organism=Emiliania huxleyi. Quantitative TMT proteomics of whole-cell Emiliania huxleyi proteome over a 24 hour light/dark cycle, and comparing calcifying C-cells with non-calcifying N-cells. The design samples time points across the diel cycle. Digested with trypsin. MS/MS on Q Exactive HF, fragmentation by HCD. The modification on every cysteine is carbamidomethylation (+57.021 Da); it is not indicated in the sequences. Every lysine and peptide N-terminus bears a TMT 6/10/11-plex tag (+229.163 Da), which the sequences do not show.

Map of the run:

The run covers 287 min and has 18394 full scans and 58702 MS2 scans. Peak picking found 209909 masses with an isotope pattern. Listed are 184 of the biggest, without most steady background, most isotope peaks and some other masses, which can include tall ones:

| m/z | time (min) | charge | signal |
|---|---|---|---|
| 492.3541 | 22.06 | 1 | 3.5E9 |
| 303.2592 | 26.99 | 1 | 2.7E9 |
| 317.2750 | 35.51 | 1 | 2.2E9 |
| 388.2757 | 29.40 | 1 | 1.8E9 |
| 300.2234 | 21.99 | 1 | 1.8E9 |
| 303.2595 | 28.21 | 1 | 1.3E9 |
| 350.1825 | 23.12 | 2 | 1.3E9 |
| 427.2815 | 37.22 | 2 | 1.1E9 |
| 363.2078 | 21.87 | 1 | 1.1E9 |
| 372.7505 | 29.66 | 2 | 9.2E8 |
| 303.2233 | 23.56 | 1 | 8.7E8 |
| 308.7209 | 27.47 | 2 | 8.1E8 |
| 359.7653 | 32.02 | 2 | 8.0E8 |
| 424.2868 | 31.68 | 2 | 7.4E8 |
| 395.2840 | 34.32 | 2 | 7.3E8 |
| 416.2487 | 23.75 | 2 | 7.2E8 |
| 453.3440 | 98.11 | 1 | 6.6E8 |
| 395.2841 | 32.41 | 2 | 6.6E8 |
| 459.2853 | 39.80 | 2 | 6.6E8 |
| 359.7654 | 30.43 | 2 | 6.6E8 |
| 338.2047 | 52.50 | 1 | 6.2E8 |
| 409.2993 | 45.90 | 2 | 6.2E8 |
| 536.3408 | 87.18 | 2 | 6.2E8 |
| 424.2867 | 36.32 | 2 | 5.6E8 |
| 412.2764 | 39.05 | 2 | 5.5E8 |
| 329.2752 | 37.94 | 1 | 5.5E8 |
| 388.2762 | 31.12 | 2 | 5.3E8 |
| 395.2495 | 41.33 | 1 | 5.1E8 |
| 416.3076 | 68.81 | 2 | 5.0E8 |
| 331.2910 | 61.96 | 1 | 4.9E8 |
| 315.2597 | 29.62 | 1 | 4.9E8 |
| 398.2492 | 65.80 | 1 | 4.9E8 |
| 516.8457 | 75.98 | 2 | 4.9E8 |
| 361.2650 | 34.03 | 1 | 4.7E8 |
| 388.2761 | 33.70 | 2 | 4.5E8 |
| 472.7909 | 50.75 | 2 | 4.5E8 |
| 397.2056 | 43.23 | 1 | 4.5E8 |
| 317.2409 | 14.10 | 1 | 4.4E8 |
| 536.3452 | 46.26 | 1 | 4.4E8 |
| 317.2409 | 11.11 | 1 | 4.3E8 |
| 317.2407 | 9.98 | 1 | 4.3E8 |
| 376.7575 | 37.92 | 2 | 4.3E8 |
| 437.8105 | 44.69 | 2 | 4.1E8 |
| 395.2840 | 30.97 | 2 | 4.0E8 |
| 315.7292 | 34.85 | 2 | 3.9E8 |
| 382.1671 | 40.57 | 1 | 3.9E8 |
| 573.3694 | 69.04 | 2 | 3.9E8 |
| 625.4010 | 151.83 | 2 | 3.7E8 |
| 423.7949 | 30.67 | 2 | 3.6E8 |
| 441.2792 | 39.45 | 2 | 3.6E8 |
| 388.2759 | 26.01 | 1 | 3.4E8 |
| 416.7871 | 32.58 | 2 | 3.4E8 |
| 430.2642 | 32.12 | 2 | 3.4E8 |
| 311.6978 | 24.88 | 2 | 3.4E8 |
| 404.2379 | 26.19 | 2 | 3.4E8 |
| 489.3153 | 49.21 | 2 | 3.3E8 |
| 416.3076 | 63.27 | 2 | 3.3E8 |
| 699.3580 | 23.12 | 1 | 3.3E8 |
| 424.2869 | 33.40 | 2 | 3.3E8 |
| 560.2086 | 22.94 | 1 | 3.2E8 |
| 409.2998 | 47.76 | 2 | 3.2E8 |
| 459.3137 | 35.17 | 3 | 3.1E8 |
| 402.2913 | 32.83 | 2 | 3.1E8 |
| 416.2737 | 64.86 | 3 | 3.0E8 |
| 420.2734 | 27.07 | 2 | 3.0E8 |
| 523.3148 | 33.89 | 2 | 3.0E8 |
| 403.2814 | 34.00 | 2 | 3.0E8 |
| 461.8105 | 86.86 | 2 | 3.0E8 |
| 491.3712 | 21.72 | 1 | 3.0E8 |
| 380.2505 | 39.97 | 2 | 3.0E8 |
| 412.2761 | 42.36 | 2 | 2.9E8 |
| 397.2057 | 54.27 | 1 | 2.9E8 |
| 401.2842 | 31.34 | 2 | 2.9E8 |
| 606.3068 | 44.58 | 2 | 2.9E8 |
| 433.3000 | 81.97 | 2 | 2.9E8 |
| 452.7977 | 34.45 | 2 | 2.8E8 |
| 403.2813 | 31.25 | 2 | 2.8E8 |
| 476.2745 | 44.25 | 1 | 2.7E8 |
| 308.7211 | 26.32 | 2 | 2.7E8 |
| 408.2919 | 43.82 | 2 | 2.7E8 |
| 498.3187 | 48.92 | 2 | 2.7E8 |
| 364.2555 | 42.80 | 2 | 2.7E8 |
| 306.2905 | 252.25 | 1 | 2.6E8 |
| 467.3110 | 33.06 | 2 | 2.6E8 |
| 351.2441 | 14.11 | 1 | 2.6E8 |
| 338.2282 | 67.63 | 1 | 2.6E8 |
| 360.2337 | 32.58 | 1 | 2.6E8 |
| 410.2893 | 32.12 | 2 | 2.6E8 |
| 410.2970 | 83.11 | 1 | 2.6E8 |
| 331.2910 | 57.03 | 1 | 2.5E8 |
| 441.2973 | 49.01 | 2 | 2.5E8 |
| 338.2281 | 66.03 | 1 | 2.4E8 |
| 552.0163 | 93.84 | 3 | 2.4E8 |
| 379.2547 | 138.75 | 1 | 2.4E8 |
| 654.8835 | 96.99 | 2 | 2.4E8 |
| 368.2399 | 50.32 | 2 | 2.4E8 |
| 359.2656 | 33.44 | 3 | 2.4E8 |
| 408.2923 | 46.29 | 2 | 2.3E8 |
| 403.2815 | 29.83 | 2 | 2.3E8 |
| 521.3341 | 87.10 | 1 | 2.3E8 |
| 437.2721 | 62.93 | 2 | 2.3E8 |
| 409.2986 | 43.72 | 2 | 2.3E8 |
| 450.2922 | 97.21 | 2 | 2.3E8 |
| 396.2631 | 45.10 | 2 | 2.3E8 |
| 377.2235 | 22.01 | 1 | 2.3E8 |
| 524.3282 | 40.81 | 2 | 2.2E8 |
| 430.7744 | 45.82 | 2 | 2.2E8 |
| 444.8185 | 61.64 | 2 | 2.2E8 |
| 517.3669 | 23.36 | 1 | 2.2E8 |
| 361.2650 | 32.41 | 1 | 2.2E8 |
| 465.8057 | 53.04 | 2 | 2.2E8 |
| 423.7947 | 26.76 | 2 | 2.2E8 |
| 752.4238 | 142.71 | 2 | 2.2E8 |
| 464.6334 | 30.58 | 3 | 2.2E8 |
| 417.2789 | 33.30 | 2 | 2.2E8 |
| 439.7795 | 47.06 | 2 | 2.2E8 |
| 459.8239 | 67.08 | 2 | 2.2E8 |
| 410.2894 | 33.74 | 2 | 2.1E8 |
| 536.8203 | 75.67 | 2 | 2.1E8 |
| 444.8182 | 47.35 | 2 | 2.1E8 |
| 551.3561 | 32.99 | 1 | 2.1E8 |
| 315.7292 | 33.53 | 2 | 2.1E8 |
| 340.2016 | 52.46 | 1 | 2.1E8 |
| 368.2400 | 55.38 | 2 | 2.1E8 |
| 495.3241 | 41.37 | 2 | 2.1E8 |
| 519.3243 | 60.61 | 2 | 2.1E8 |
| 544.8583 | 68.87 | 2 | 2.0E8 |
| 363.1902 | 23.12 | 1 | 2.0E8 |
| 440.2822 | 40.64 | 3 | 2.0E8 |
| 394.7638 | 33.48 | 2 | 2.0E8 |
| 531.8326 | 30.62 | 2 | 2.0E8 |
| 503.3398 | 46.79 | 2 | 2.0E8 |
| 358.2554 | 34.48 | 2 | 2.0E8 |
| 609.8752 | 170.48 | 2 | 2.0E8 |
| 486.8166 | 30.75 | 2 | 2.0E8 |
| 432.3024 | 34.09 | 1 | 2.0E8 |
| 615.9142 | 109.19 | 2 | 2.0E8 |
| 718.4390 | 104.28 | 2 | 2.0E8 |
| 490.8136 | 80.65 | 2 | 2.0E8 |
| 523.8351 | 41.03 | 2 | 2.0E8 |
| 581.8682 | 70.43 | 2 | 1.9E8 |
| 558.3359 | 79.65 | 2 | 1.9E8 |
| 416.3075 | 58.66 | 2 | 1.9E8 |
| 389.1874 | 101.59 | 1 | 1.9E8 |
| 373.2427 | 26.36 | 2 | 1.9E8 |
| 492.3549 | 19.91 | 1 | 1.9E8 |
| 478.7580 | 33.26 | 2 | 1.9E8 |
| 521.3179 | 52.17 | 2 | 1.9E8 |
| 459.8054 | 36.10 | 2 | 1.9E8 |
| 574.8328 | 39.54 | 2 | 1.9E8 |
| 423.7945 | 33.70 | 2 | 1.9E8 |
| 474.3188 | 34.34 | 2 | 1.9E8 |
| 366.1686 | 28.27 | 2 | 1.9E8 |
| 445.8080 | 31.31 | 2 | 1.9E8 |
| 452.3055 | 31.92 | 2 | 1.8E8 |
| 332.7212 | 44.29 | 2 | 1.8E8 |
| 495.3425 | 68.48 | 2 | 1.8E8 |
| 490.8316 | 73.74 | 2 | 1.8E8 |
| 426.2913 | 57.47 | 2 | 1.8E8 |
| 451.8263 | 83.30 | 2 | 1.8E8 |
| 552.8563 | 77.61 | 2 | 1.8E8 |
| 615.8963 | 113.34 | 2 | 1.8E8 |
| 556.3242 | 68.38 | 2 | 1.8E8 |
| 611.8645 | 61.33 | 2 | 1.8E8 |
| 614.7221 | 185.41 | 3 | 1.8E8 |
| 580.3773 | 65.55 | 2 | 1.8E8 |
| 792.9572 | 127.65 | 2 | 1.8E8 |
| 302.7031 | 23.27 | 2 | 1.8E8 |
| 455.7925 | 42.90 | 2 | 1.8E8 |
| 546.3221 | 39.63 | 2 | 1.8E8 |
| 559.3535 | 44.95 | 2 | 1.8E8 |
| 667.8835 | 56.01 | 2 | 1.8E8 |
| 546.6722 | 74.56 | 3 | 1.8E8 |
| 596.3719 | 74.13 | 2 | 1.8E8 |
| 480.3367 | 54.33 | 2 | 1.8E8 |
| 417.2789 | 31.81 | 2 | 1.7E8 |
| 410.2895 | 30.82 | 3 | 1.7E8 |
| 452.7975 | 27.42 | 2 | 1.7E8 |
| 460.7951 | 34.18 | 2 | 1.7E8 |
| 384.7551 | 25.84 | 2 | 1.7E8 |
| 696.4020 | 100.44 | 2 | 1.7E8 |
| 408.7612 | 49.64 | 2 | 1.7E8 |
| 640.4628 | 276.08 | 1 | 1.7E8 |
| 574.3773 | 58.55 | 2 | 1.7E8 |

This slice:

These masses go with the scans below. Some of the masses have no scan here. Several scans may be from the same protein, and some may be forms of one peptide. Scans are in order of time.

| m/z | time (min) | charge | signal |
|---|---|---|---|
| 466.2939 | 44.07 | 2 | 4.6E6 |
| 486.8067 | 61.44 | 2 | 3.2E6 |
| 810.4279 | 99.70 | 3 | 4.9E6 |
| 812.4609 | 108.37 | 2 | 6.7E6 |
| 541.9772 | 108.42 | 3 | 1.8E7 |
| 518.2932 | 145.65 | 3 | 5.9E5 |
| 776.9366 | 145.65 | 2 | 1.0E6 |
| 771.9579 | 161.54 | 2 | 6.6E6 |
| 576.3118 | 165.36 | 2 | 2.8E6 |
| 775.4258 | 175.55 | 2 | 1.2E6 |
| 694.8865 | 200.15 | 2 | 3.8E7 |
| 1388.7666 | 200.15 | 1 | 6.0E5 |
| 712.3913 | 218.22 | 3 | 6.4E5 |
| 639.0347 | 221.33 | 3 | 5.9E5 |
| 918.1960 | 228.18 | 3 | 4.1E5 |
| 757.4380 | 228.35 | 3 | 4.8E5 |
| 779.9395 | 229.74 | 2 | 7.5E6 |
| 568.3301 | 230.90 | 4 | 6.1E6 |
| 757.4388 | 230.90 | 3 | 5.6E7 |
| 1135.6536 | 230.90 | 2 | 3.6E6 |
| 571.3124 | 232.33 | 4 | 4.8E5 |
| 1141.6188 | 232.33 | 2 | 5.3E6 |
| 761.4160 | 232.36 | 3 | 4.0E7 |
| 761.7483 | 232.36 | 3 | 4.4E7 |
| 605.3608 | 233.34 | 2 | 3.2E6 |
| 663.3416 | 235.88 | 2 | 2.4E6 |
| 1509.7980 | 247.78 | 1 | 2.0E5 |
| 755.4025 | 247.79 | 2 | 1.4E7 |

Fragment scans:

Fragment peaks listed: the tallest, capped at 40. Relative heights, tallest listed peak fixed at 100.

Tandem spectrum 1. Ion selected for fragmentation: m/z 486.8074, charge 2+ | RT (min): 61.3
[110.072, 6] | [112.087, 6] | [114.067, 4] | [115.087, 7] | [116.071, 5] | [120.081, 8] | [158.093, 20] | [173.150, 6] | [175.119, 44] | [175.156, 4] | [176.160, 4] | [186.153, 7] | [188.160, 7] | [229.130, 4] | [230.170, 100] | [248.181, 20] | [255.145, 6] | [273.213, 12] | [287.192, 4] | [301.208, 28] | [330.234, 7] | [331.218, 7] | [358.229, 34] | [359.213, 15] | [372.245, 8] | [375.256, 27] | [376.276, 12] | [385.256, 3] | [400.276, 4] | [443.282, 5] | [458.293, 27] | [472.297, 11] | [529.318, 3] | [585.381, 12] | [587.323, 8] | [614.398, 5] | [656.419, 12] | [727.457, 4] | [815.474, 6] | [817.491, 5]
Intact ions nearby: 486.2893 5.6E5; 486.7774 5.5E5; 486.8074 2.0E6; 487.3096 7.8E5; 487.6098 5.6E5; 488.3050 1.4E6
Assignment: ELLAAAR
Certainty: strong, 85%
Source protein: Response regulatory domain-containing protein (EHUX00137_LOCUS28250, A0A7S3SWK3)
Matched peaks:
cleaved tag 230.170
y1 175.119
y1-NH3 158.093
b1 359.213
b4 656.419
b3 585.381
b2 472.297
a1 331.218
immonium R-NH3 112.087
y6 614.398
y2-NH3 229.130
b5 727.457

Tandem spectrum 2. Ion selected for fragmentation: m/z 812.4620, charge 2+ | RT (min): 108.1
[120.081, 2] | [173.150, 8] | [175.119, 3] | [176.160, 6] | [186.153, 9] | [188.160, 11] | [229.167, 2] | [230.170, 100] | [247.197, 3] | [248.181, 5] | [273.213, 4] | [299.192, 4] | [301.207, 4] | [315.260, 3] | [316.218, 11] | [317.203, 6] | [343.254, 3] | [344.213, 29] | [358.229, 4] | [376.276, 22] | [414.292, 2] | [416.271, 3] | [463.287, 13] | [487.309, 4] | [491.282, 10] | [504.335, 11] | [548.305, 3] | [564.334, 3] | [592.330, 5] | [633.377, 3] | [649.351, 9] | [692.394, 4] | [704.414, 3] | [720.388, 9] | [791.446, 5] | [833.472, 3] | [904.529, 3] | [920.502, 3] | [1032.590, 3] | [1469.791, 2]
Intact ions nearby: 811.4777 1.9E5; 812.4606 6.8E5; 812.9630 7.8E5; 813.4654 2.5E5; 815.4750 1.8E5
Assignment: NFTGALSAEQK
Certainty: very strong, 99%
Source protein: Light harvesting protein (Lhcf59, R1BTM8)
Matched peaks:
cleaved tag 230.170
b1 344.213
y1 376.276
a2 463.287
y2 504.335
a1 316.218
b2 491.282
b5 720.388
b4 649.351
y5 791.446
b3 592.330
a5 692.394
y2-NH3 487.309
b7 920.502
y3 633.377
y4 704.414
b6 833.472
y6 904.529
y8 1032.590
a3 564.334
immonium F 120.081

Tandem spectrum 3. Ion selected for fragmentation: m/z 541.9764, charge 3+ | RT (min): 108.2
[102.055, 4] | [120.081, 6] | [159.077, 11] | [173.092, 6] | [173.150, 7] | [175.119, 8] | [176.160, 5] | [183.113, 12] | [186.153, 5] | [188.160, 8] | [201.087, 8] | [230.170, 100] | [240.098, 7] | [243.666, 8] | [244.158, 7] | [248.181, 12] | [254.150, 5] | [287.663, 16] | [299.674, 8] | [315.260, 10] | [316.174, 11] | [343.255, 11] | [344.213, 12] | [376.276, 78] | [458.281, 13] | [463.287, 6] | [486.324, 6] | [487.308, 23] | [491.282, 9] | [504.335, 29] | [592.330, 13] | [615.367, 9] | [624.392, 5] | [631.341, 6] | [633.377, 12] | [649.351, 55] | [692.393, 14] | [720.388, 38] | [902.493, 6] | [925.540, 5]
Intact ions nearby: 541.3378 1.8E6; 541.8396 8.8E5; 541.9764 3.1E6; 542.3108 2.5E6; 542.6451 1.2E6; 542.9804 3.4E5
Same neutral mass as scan 2, in a different charge state and at about the same time. Recurring here: scan 2's b1, b2, b3, b4, b5, y1, y2 and y3.
Assignment: NFTGALSAEQK
Certainty: very strong, 99%
Source protein: Light harvesting protein (Lhcf59, R1BTM8)
Matched peaks:
cleaved tag 230.170
y1 376.276
b4 649.351
b5 720.388
y2 504.335
y2-NH3 487.308
a5 692.393
b3 592.330
b1 344.213
y3 633.377
internal-TG 159.077
y3-H2O 615.367
b2 491.282
internal-AE 201.087
y2-NH3++ 244.158
b4-H2O 631.341
immonium F 120.081
a2 463.287
b7-H2O 902.493
internal-AE-CO 173.092
y2-H2O 486.324
immonium E 102.055

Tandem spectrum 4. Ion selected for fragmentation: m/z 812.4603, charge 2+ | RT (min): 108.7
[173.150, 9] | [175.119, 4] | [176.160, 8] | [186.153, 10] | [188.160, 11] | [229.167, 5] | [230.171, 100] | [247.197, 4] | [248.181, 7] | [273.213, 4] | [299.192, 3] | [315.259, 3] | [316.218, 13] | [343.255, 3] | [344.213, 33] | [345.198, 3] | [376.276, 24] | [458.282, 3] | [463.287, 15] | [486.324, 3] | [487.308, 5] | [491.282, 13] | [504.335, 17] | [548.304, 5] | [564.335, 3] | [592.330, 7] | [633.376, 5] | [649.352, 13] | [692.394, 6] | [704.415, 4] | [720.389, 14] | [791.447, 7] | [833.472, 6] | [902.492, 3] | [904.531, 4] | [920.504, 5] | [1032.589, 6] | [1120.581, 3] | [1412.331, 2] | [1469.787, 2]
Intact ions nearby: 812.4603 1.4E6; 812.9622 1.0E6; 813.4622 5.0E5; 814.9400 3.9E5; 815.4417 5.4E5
Same neutral mass as scan 3, in a different charge state. The peaks in common include that scan's b1, b2, b3, b4, b5, y1, y2 and y3.
Assignment: NFTGALSAEQK
Certainty: very strong, 99%
Source protein: Light harvesting protein (Lhcf59, R1BTM8)
Matched peaks:
cleaved tag 230.171
b1 344.213
y1 376.276
y2 504.335
a2 463.287
b5 720.389
b4 649.352
b2 491.282
a1 316.218
y5 791.447
b3 592.330
b6 833.472
y8 1032.589
a5 692.394
y3 633.376
b7 920.504
y2-NH3 487.308
y4 704.415
y6 904.531
y2-H2O 486.324
a3 564.335
b9 1120.581
b7-H2O 902.492

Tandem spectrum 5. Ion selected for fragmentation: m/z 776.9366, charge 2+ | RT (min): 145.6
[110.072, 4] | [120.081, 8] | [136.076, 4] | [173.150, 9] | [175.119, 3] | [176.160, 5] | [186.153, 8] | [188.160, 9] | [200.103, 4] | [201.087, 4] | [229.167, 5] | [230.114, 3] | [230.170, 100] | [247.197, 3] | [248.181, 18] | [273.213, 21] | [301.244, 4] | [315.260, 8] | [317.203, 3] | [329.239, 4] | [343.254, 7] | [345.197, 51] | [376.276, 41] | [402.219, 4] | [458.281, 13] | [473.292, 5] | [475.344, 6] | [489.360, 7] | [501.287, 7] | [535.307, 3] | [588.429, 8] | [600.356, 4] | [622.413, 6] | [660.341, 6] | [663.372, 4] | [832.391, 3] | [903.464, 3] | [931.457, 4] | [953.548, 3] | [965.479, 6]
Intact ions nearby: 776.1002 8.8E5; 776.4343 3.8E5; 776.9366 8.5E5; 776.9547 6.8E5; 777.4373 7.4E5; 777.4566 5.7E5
Assignment: LDSDDGVFVK
Certainty: very strong, 99%
Source protein: PDZ GRASP-type domain-containing protein (EHUX00137_LOCUS2565, A0A7S3RIH8)
Matched peaks:
cleaved tag 230.170
y1 376.276
b2 458.281
immonium F 120.081
a1 315.260
b1 343.254
y3 622.413
b4 660.341
y2 475.344
b7 931.457
b6 832.391
a7 903.464

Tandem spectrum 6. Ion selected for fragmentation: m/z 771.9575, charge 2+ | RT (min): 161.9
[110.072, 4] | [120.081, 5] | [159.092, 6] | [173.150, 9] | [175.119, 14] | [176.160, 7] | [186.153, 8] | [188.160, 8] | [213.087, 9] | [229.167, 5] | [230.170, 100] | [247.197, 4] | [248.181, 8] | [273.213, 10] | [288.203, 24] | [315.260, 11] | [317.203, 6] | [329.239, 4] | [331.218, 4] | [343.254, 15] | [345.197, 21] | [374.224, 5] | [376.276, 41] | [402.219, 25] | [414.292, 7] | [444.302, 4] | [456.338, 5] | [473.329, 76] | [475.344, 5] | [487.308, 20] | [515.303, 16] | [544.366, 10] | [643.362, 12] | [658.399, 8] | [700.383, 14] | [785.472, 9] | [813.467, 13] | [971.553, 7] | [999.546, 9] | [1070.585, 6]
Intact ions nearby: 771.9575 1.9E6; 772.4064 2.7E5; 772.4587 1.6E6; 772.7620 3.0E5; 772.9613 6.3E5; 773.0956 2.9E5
Assignment: DGIQGLWAPK
Certainty: very strong, 99%
Source protein: Light harvesting protein (Lhcf59, R1BTM8)
Matched peaks:
cleaved tag 230.170
y2 473.329
y1 376.276
b2 402.219
b1 345.197
a3 487.308
b3 515.303
b5 700.383
b6 813.467
b4 643.362
y3 544.366
b7 999.546
a6 785.472
a7 971.553
immonium W 159.092
a1 317.203
b8 1070.585
a2 374.224

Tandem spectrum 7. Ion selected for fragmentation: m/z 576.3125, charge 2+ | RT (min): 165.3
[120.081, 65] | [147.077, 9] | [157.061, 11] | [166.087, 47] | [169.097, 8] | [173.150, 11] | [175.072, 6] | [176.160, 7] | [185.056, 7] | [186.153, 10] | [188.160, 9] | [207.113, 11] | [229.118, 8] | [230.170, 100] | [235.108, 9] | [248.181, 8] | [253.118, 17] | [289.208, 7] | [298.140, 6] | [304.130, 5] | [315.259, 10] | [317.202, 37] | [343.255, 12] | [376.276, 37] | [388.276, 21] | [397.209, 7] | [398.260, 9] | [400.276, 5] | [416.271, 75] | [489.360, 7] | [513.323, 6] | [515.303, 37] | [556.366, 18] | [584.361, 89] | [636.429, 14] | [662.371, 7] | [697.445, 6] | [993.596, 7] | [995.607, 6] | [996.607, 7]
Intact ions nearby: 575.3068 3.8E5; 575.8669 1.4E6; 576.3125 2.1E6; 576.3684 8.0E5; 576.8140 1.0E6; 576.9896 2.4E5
Assignment: SVPALDSSF
Certainty: very strong, 99%
Source protein: Light harvesting protein (Lhcf59, R1BTM8)
Matched peaks:
cleaved tag 230.170
b4 584.361
b2 416.271
immonium F 120.081
y1 166.087
b1 317.202
a2 388.276
a4 556.366
y2 253.118
internal-SS-H2O 157.061
internal-SS-CO 147.077
b2-H2O 398.260
y2-H2O 235.108
internal-LD 229.118
internal-PA 169.097
internal-PALD 397.209
a1 289.208
internal-SS 175.072
b3 513.323
b5 697.445

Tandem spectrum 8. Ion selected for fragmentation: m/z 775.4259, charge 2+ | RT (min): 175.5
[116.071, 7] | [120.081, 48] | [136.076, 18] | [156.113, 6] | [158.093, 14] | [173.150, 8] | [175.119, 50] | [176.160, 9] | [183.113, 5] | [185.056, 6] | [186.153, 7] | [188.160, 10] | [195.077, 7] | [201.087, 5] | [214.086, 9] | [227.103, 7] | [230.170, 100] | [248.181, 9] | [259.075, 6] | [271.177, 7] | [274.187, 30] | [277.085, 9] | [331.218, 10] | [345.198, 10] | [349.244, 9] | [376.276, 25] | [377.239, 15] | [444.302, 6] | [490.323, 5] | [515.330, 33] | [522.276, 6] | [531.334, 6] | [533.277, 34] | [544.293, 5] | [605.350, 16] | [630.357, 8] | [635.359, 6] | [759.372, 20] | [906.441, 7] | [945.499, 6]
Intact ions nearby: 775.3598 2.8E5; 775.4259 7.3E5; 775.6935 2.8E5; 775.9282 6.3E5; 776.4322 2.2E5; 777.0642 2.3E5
Assignment: FLDTVDDGAVLR
Certainty: strong, 90%
Source protein: Response regulatory domain-containing protein (EHUX00137_LOCUS28250, A0A7S3SWK3)
Matched peaks:
cleaved tag 230.170
y1 175.119
immonium F 120.081
y5 515.330
b3 605.350
b1 377.239
y1-NH3 158.093
a1 349.244
y6 630.357
y2-NH3 271.177
y9 945.499
b2 490.323

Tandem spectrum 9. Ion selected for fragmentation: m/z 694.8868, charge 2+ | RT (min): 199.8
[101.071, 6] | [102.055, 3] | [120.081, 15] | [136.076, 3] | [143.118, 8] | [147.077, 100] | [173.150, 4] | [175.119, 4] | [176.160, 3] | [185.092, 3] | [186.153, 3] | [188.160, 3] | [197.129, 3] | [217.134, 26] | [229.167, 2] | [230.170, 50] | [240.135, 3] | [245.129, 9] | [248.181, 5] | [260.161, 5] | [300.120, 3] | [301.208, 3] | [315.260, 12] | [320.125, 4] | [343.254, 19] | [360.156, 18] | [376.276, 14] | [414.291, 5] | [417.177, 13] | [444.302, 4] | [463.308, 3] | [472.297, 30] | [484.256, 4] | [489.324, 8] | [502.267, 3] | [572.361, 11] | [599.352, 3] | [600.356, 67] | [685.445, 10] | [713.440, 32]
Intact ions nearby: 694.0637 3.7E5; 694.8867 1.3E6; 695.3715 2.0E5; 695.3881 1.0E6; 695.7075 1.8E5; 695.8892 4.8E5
Assignment: IEQLPFDGIQ
Certainty: very strong, 98%
Source protein: Light harvesting protein (Lhcf59, R1BTM8)
Matched peaks:
y1 147.077
b3 600.356
cleaved tag 230.170
b4 713.440
b2 472.297
internal-PF-CO 217.134
b1 343.254
internal-PFD 360.156
immonium F 120.081
internal-PFDG 417.177
a1 315.260
a3 572.361
a4 685.445
internal-PF 245.129
immonium Q 101.071
y2 260.161
internal-FDG 320.125
a2 444.302
immonium E 102.055

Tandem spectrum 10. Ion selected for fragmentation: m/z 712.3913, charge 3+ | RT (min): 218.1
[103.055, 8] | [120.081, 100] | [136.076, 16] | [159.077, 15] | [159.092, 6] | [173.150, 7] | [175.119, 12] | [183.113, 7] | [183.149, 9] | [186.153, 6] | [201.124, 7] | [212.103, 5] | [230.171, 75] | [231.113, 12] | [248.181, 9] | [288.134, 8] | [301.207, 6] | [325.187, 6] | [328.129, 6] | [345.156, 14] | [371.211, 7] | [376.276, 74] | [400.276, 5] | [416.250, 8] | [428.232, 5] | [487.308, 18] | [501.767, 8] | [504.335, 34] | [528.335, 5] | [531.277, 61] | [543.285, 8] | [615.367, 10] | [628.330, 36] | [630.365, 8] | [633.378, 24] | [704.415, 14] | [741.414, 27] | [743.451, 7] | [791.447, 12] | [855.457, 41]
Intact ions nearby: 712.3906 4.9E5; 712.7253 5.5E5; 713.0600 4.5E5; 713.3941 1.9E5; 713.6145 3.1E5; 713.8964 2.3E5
Relative to scan 2, the neutral mass is about 511.24 Da heavier. Shared peaks include that scan's y1, y2, y3, y4 and y5. Shifted by that mass: scan 2's b1 to 855.457 (b5 here).
Assignment: WDPLNFTGALSAEQK
Certainty: very strong, 99%
Source protein: Light harvesting protein (Lhcf59, R1BTM8)
Matched peaks:
immonium F 120.081
cleaved tag 230.171
y1 376.276
b2 531.277
b5 855.457
b3 628.330
y2 504.335
b4 741.414
y3 633.378
y2-NH3 487.308
internal-TG 159.077
y4 704.415
y5 791.447
y3-H2O 615.367
b1 416.250
internal-LS 201.124
internal-LS-H2O 183.113
internal-PLN 325.187
immonium W 159.092

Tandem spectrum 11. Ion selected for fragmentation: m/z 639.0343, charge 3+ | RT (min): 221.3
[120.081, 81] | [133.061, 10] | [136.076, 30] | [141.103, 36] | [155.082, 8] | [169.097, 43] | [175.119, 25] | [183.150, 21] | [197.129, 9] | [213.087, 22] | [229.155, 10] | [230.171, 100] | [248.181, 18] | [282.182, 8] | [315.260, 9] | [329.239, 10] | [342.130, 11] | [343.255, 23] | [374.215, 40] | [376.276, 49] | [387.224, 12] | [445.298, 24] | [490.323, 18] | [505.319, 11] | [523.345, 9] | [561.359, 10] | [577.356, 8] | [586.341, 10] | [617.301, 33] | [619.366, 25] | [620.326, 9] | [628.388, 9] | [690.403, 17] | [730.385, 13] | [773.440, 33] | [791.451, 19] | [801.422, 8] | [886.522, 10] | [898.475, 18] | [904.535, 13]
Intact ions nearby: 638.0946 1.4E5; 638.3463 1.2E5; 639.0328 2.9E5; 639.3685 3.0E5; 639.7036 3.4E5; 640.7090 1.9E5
Assignment: IFEATLLPALGADAQR
Certainty: very strong, 99%
Source protein: Response regulatory domain-containing protein (EHUX00137_LOCUS28250, A0A7S3SWK3)
Matched peaks:
cleaved tag 230.171
immonium F 120.081
internal-PA 169.097
y3 374.215
internal-PA-CO 141.103
b5-H2O 773.440
y6 617.301
b3 619.366
y1 175.119
b1 343.255
b5 791.451
y9 898.475
b2 490.323
b4 690.403
y7 730.385
b6 904.535
b6-H2O 886.522
a1 315.260
y8 801.422
internal-LPA 282.182

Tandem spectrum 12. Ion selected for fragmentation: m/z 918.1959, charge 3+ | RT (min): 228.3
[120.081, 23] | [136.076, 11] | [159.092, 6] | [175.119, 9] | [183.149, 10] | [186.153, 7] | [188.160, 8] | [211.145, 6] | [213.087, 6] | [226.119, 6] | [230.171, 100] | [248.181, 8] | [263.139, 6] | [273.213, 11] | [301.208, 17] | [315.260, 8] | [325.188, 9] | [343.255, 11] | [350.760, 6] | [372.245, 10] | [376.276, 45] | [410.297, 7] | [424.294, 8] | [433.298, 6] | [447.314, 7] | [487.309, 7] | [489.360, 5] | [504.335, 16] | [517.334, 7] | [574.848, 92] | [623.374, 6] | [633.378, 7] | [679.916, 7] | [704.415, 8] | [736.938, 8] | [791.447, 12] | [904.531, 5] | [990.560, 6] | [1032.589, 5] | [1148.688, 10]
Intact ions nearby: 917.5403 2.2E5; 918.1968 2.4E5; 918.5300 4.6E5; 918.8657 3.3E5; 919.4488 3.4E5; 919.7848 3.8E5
Against scan 10, the neutral mass is about 617.41 Da heavier. Shared peaks include that scan's y1, y2, y3, y4 and y5. Moved by the same mass: scan 10's b2 to 1148.688 (b5 here).
Assignment: IKFWDPLNFTGALSAEQK
Certainty: very strong, 99%
Source protein: Light harvesting protein (Lhcf59, R1BTM8)
Matched peaks:
cleaved tag 230.171
b5++ 574.848
y1 376.276
immonium F 120.081
y2 504.335
y5 791.447
b1 343.255
b5 1148.688
internal-PL-CO 183.149
internal-PLN 325.188
b3++ 424.294
a1 315.260
y4 704.415
b8++ 736.938
y3 633.378
b7++ 679.916
y2-NH3 487.309
b4++ 517.334
immonium W 159.092
b6++ 623.374
b2++ 350.760
internal-DP 213.087
internal-PL 211.145
y6 904.531
y8 1032.589

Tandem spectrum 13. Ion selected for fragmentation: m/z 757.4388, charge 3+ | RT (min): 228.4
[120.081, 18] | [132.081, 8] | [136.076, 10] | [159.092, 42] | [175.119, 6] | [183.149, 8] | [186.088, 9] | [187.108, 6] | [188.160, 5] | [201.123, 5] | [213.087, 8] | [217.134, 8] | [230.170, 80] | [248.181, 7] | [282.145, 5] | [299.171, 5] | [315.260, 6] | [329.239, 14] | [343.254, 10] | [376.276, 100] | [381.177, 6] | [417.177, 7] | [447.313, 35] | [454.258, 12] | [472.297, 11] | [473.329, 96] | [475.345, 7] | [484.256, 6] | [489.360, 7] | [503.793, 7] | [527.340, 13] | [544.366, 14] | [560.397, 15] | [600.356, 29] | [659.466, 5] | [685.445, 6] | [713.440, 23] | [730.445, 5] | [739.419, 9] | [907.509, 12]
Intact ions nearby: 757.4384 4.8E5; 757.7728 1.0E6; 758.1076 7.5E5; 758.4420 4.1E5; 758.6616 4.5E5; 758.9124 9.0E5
Relative to scan 6, the neutral mass is about 727.39 Da heavier. Recurring here: scan 6's y1, y2 and y3.
Assignment: IEQLPFDGIQGLWAPK
Certainty: very strong, 99%
Source protein: Light harvesting protein (Lhcf59, R1BTM8)
Matched peaks:
y1 376.276
y2 473.329
cleaved tag 230.170
immonium W 159.092
b3 600.356
b4 713.440
immonium F 120.081
y3 544.366
y3-NH3 527.340
b2 472.297
b1 343.254
internal-QG 186.088
internal-PFDG 417.177
a4 685.445
a1 315.260
internal-GIQ 299.171
y4 730.445

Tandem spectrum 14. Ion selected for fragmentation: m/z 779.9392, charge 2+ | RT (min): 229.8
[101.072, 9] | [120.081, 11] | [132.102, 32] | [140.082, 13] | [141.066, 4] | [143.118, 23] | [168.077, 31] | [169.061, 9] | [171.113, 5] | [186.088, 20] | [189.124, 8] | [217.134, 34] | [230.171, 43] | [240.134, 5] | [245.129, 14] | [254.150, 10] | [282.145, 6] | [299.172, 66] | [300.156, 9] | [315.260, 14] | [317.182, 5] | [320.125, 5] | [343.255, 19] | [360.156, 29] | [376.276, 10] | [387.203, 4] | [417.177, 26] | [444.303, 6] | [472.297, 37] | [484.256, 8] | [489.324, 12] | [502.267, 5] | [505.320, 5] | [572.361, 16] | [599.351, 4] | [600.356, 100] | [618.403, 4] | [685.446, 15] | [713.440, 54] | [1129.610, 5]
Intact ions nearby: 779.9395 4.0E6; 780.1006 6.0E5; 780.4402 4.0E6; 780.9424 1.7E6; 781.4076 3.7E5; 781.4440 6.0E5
Against scan 9, the neutral mass is about 170.10 Da heavier. The peaks in common include that scan's b1, b2, b3 and b4. Shifted by that mass: scan 9's y1 to 317.182 (y3 here).
Assignment: IEQLPFDGIQGL
Certainty: very strong, 99%
Source protein: Light harvesting protein (Lhcf59, R1BTM8)
Matched peaks:
b3 600.356
y3-H2O 299.172
b4 713.440
cleaved tag 230.171
b2 472.297
internal-PF-CO 217.134
y1 132.102
internal-PFD 360.156
internal-PFDG 417.177
internal-QG 186.088
b1 343.255
a3 572.361
a4 685.446
a1 315.260
internal-PF 245.129
immonium F 120.081
y3-NH3 300.156
immonium Q 101.072
y2 189.124
a2 444.303
y2-H2O 171.113
internal-FDG 320.125
b8 1129.610
y3 317.182

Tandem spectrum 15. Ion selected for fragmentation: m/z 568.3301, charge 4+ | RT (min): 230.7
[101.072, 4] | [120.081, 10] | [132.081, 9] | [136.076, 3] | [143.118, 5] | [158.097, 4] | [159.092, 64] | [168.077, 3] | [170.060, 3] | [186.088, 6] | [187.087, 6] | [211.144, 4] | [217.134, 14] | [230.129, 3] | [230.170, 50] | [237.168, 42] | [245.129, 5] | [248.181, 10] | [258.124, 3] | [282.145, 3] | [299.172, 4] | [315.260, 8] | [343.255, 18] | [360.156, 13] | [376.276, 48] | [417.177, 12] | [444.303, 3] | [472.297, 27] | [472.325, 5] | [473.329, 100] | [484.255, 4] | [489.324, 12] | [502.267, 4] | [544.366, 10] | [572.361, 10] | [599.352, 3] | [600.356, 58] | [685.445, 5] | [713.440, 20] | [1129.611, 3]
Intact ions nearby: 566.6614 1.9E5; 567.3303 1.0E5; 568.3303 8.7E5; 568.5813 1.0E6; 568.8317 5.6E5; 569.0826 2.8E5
The same neutral mass as scan 13, in a different charge state, but 2 min later. Shared peaks include scan 13's b1, b2, b3, b4, y1, y2 and y3.
Assignment: IEQLPFDGIQGLWAPK
Certainty: very strong, 99%
Source protein: Light harvesting protein (Lhcf59, R1BTM8)
Matched peaks:
y2 473.329
immonium W 159.092
b3 600.356
cleaved tag 230.170
y1 376.276
y2++ 237.168
b2 472.297
b4 713.440
b1 343.255
internal-PF-CO 217.134
internal-PFD 360.156
internal-PFDG 417.177
immonium F 120.081
a3 572.361
y3 544.366
a1 315.260
internal-QG 186.088
internal-PF 245.129
a4 685.445
immonium Q 101.072
internal-GIQ 299.172
internal-LP 211.144
b8 1129.611
a2 444.303
internal-WA 258.124
internal-WA-CO 230.129

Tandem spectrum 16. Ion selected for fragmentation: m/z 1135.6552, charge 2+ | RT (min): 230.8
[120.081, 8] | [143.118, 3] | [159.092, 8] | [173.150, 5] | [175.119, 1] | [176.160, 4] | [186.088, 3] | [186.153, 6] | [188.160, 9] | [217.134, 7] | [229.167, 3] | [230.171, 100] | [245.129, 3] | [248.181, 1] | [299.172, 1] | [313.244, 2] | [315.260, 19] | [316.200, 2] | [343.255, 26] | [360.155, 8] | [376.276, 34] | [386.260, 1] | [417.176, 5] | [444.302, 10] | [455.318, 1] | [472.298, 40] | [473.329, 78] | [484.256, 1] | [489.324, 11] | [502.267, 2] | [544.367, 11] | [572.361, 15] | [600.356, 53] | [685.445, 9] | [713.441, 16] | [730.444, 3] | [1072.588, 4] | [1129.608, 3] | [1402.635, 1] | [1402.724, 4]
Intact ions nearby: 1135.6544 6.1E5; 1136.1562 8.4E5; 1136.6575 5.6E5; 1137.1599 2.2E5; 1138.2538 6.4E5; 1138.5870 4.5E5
Same neutral mass as scan 13, in a different charge state, but 2 min later. Recurring here: that scan's b1, b2, b3, b4, y1, y2, y3 and y4.
Assignment: IEQLPFDGIQGLWAPK
Certainty: very strong, 99%
Source protein: Light harvesting protein (Lhcf59, R1BTM8)
Matched peaks:
cleaved tag 230.171
y2 473.329
b3 600.356
b2 472.298
y1 376.276
b1 343.255
a1 315.260
b4 713.441
a3 572.361
y3 544.367
a2 444.302
a4 685.445
immonium W 159.092
immonium F 120.081
internal-PFD 360.155
internal-PF-CO 217.134
internal-PFDG 417.176
b7 1072.588
internal-PF 245.129
y4 730.444
b8 1129.608
internal-QG 186.088
internal-GIQ 299.172
y2-H2O 455.318

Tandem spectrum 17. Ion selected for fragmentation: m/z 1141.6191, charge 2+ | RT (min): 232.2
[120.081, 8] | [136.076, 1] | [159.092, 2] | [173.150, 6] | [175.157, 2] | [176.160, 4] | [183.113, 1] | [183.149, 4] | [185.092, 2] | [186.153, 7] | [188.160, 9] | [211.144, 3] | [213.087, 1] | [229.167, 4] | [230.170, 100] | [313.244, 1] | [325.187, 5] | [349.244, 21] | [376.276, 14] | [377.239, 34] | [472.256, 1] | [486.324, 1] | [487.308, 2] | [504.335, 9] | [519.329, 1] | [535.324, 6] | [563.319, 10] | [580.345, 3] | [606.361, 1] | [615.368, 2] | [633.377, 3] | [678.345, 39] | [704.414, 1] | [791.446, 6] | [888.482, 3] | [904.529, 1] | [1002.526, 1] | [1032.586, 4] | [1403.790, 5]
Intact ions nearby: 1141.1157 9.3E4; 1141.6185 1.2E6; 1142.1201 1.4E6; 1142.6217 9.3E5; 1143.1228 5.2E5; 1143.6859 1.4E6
Against scan 10, this peptide measures about 147.07 Da heavier. Shared peaks include that scan's y1, y2, y3, y4 and y5. Shifted by that mass: that scan's b1 to 563.319 (b2 here), b2 to 678.345 (b3 here), b4 to 888.482 (b5 here), b5 to 1002.526 (b6 here).
Assignment: FWDPLNFTGALSAEQK
Certainty: very strong, 99%
Source protein: Light harvesting protein (Lhcf59, R1BTM8)
Matched peaks:
cleaved tag 230.170
b3 678.345
b1 377.239
a1 349.244
y1 376.276
b2 563.319
y2 504.335
immonium F 120.081
y5 791.446
a2 535.324
internal-PLN 325.187
internal-PL-CO 183.149
y8 1032.586
internal-PL 211.144
y3 633.377
b5 888.482
y3-H2O 615.368
y2-NH3 487.308
immonium W 159.092
internal-DP-CO 185.092
y6 904.529
y4 704.414
y2-H2O 486.324
internal-DP 213.087
b6 1002.526
internal-PLNF 472.256

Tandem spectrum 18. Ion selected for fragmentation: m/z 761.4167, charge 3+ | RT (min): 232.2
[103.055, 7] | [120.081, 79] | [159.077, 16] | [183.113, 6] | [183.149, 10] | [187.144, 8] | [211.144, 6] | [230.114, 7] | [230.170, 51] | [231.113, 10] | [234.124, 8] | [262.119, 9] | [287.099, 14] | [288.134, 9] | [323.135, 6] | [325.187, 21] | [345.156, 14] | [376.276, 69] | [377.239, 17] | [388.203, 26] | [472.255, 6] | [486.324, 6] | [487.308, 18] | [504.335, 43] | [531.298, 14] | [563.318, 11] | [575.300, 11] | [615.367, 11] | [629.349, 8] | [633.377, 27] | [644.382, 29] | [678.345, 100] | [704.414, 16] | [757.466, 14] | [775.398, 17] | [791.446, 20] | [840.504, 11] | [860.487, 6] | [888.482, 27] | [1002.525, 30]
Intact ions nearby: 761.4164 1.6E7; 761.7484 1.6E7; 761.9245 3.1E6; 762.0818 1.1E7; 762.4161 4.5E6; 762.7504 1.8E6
The same neutral mass as scan 17, in a different charge state and at about the same time. Shared peaks include scan 17's b3, b5, b6, y1, y2, y3, y4 and y5.
Assignment: FWDPLNFTGALSAEQK
Certainty: very strong, 99%
Source protein: Light harvesting protein (Lhcf59, R1BTM8)
Matched peaks:
b3 678.345
immonium F 120.081
y1 376.276
cleaved tag 230.170
y2 504.335
b6 1002.525
b5 888.482
y3 633.377
internal-PLN 325.187
y5 791.446
y2-NH3 487.308
b4 775.398
b1 377.239
y4 704.414
internal-TG 159.077
b2 563.318
y3-H2O 615.367
internal-PL-CO 183.149
internal-NF 262.119
internal-NF-CO 234.124
internal-TGA 230.114
a5 860.487
internal-PLNF 472.255
y2-H2O 486.324
internal-PL 211.144

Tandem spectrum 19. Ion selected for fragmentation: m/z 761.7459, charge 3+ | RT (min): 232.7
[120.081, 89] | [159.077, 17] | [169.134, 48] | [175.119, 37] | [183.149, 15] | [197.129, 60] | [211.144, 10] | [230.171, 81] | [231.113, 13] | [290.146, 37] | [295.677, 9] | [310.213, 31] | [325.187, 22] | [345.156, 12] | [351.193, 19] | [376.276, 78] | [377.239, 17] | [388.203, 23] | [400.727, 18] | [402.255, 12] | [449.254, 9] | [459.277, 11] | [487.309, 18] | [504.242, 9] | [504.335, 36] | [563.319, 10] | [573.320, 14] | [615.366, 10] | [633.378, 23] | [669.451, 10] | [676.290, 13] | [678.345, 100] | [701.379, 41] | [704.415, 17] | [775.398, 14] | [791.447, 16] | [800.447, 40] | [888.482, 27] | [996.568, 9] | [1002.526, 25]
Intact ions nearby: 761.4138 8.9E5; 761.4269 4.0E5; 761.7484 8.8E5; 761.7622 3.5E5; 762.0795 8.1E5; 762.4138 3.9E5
Assignment: FWDPLNFTGALSAEQK picked at isotope +1
Certainty: very strong, 99%
Source protein: Light harvesting protein (Lhcf59, R1BTM8)
Matched peaks:
b3 678.345
immonium F 120.081
cleaved tag 230.171
y1 376.276
y2 504.335
b5 888.482
b6 1002.526
y3 633.378
internal-PLN 325.187
y2-NH3 487.309
internal-TG 159.077
y4 704.415
b1 377.239
y5 791.447
internal-PL-CO 183.149
b4 775.398
y3-H2O 615.366
internal-PL 211.144
b2 563.319

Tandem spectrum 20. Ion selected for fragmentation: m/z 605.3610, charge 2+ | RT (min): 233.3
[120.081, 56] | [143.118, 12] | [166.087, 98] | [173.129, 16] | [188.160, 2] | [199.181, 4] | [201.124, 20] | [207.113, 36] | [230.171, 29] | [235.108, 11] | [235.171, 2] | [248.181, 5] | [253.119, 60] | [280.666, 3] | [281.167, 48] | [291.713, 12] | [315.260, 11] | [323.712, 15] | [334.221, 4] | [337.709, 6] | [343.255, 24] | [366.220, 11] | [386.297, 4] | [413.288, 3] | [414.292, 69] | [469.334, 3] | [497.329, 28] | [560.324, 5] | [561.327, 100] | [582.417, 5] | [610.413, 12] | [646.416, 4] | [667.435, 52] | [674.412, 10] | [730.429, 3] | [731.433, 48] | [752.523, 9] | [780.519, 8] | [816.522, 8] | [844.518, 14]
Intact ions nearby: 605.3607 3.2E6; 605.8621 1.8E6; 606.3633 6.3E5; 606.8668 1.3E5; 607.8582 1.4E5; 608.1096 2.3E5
Assignment: LAM(+15.99)IGIISF
Certainty: very strong, 99%
Source protein: Light harvesting protein (Lhcf59, R1BTM8)
Matched peaks:
b3 561.327
y1 166.087
b2 414.292
y2 253.119
immonium F 120.081
b5-CH4SO 667.435
b5 731.433
cleaved tag 230.171
b3-CH4SO 497.329
b1 343.255
internal-IS 201.124
internal-IS-CO 173.129
b6 844.518
b4-CH4SO 610.413
y2-H2O 235.108
a1 315.260
b4 674.412
b6-CH4SO 780.519
a6 816.522
a4 646.416
a2 386.297

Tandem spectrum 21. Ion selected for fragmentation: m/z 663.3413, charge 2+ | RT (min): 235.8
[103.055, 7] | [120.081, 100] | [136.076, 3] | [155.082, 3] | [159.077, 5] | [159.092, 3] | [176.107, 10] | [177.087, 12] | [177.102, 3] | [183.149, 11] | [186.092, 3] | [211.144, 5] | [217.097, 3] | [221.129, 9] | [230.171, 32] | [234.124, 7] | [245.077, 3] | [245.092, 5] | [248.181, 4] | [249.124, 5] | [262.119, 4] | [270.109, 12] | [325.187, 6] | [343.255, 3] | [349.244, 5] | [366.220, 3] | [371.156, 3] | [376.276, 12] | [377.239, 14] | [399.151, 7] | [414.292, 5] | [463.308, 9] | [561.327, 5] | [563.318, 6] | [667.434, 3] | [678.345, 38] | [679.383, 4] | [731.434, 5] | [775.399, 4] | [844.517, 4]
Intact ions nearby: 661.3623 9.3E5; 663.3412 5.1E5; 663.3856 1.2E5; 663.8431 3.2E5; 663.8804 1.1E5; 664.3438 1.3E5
Compared with scan 17, the neutral mass is about 956.56 Da lighter. The peaks in common include scan 17's b1, b2 and b3.
Assignment: FWDPLNFTG
Certainty: very strong, 98%
Source protein: Light harvesting protein (Lhcf59, R1BTM8)
Matched peaks:
immonium F 120.081
b3 678.345
cleaved tag 230.171
b1 377.239
y2 177.087
internal-PL-CO 183.149
internal-FT-CO 221.129
internal-NF-CO 234.124
internal-PLN 325.187
b2 563.318
y2-H2O 159.077
a1 349.244
internal-PL 211.144
internal-FT 249.124
internal-NF 262.119
b4 775.399
immonium W 159.092

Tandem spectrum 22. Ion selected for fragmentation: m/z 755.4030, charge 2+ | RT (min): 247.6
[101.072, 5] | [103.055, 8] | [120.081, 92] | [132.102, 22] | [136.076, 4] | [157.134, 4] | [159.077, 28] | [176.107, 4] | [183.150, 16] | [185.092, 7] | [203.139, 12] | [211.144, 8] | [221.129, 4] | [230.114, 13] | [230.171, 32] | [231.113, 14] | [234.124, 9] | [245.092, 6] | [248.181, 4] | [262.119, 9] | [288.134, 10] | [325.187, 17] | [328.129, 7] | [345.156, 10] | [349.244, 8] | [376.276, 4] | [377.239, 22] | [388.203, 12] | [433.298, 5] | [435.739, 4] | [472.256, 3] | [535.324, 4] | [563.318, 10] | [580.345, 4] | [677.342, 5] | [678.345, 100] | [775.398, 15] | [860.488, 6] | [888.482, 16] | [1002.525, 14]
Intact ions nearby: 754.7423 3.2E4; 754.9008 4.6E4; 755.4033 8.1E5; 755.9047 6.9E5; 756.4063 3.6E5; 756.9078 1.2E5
Compared with scan 21, the neutral mass is about 184.12 Da heavier. Recurring here: that scan's b1, b2, b3 and b4.
Assignment: FWDPLNFTGAL
Certainty: very strong, 99%
Source protein: Light harvesting protein (Lhcf59, R1BTM8)
Matched peaks:
b3 678.345
immonium F 120.081
cleaved tag 230.171
internal-TG 159.077
b1 377.239
y1 132.102
internal-PLN 325.187
b5 888.482
internal-PL-CO 183.150
b4 775.398
b6 1002.525
internal-TGA 230.114
y2 203.139
b2 563.318
internal-NF 262.119
internal-NF-CO 234.124
a1 349.244
internal-PL 211.144
a5 860.488
a2 535.324
internal-PLNF 472.256

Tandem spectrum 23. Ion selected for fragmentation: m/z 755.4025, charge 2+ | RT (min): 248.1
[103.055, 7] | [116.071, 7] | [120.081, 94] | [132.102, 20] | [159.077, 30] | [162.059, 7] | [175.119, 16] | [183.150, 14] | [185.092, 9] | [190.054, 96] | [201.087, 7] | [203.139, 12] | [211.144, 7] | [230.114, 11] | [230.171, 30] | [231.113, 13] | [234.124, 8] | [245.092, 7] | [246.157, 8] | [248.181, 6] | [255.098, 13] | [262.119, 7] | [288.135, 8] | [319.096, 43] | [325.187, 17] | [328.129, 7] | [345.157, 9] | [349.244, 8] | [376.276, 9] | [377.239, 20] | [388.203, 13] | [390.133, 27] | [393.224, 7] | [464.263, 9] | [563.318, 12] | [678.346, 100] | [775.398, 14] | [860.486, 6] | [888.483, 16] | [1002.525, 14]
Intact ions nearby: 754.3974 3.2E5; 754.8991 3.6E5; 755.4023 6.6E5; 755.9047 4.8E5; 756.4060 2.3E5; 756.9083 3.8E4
The same precursor as scan 22. The peaks in common include scan 22's b1, b2, b3, b4, b5, b6, y1 and y2.
Assignment: FWDPLNFTGAL
Certainty: very strong, 99%
Source protein: Light harvesting protein (Lhcf59, R1BTM8)
Matched peaks:
b3 678.346
immonium F 120.081
cleaved tag 230.171
internal-TG 159.077
y1 132.102
b1 377.239
internal-PLN 325.187
b5 888.483
internal-PL-CO 183.150
b6 1002.525
b4 775.398
b2 563.318
y2 203.139
internal-TGA 230.114
a1 349.244
internal-NF-CO 234.124
internal-PL 211.144
internal-NF 262.119
a5 860.486

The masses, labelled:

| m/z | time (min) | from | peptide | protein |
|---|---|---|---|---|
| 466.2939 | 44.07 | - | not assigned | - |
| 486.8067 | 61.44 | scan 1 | ELLAAAR | Response regulatory domain-containing protein (A0A7S3SWK3) |
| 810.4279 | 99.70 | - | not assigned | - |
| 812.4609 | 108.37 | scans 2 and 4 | NFTGALSAEQK | Lhcf59 |
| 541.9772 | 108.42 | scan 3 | NFTGALSAEQK | Lhcf59 |
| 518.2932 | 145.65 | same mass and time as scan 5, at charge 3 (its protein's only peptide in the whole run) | LDSDDGVFVK | PDZ GRASP-type domain-containing protein (A0A7S3RIH8) (rests on one peptide) |
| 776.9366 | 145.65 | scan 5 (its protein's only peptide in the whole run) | LDSDDGVFVK | PDZ GRASP-type domain-containing protein (A0A7S3RIH8) (rests on one peptide) |
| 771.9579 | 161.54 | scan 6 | DGIQGLWAPK | Lhcf59 |
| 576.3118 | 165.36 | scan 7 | SVPALDSSF | Lhcf59 |
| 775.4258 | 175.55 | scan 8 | FLDTVDDGAVLR | Response regulatory domain-containing protein (A0A7S3SWK3) |
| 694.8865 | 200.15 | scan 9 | IEQLPFDGIQ | Lhcf59 |
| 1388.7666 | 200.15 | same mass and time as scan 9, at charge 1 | IEQLPFDGIQ | Lhcf59 |
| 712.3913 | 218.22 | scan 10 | WDPLNFTGALSAEQK | Lhcf59 |
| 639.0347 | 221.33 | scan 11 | IFEATLLPALGADAQR | Response regulatory domain-containing protein (A0A7S3SWK3) |
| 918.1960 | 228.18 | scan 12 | IKFWDPLNFTGALSAEQK | Lhcf59 |
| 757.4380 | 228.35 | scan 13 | IEQLPFDGIQGLWAPK | Lhcf59 |
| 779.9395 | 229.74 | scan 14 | IEQLPFDGIQGL | Lhcf59 |
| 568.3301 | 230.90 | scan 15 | IEQLPFDGIQGLWAPK | Lhcf59 |
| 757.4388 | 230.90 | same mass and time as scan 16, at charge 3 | IEQLPFDGIQGLWAPK | Lhcf59 |
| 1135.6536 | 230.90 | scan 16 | IEQLPFDGIQGLWAPK | Lhcf59 |
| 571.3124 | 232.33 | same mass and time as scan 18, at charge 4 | FWDPLNFTGALSAEQK | Lhcf59 |
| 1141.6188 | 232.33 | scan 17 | FWDPLNFTGALSAEQK | Lhcf59 |
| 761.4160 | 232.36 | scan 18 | FWDPLNFTGALSAEQK | Lhcf59 |
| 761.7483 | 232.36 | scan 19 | FWDPLNFTGALSAEQK picked at isotope +1 | Lhcf59 |
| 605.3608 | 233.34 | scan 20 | LAM(+15.99)IGIISF | Lhcf59 |
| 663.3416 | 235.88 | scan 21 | FWDPLNFTG | Lhcf59 |
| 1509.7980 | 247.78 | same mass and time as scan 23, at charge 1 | FWDPLNFTGAL | Lhcf59 |
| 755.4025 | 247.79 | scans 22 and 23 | FWDPLNFTGAL | Lhcf59 |

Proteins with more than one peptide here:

- Scans 1, 8 and 11: 3 peptides of Response regulatory domain-containing protein (EHUX00137_LOCUS28250, A0A7S3SWK3). These scans cover residues 213-231 and 1009-1024 of its 1304 residues.
- Scans 2, 3, 4, 6, 7, 9, 10, 12, 13, 14, 15, 16, 17, 18, 19, 20, 21, 22 and 23: 12 peptides of Light harvesting protein (Lhcf59, R1BTM8). These scans cover residues 153-186, 199-207 and 216-224 of its 224 residues.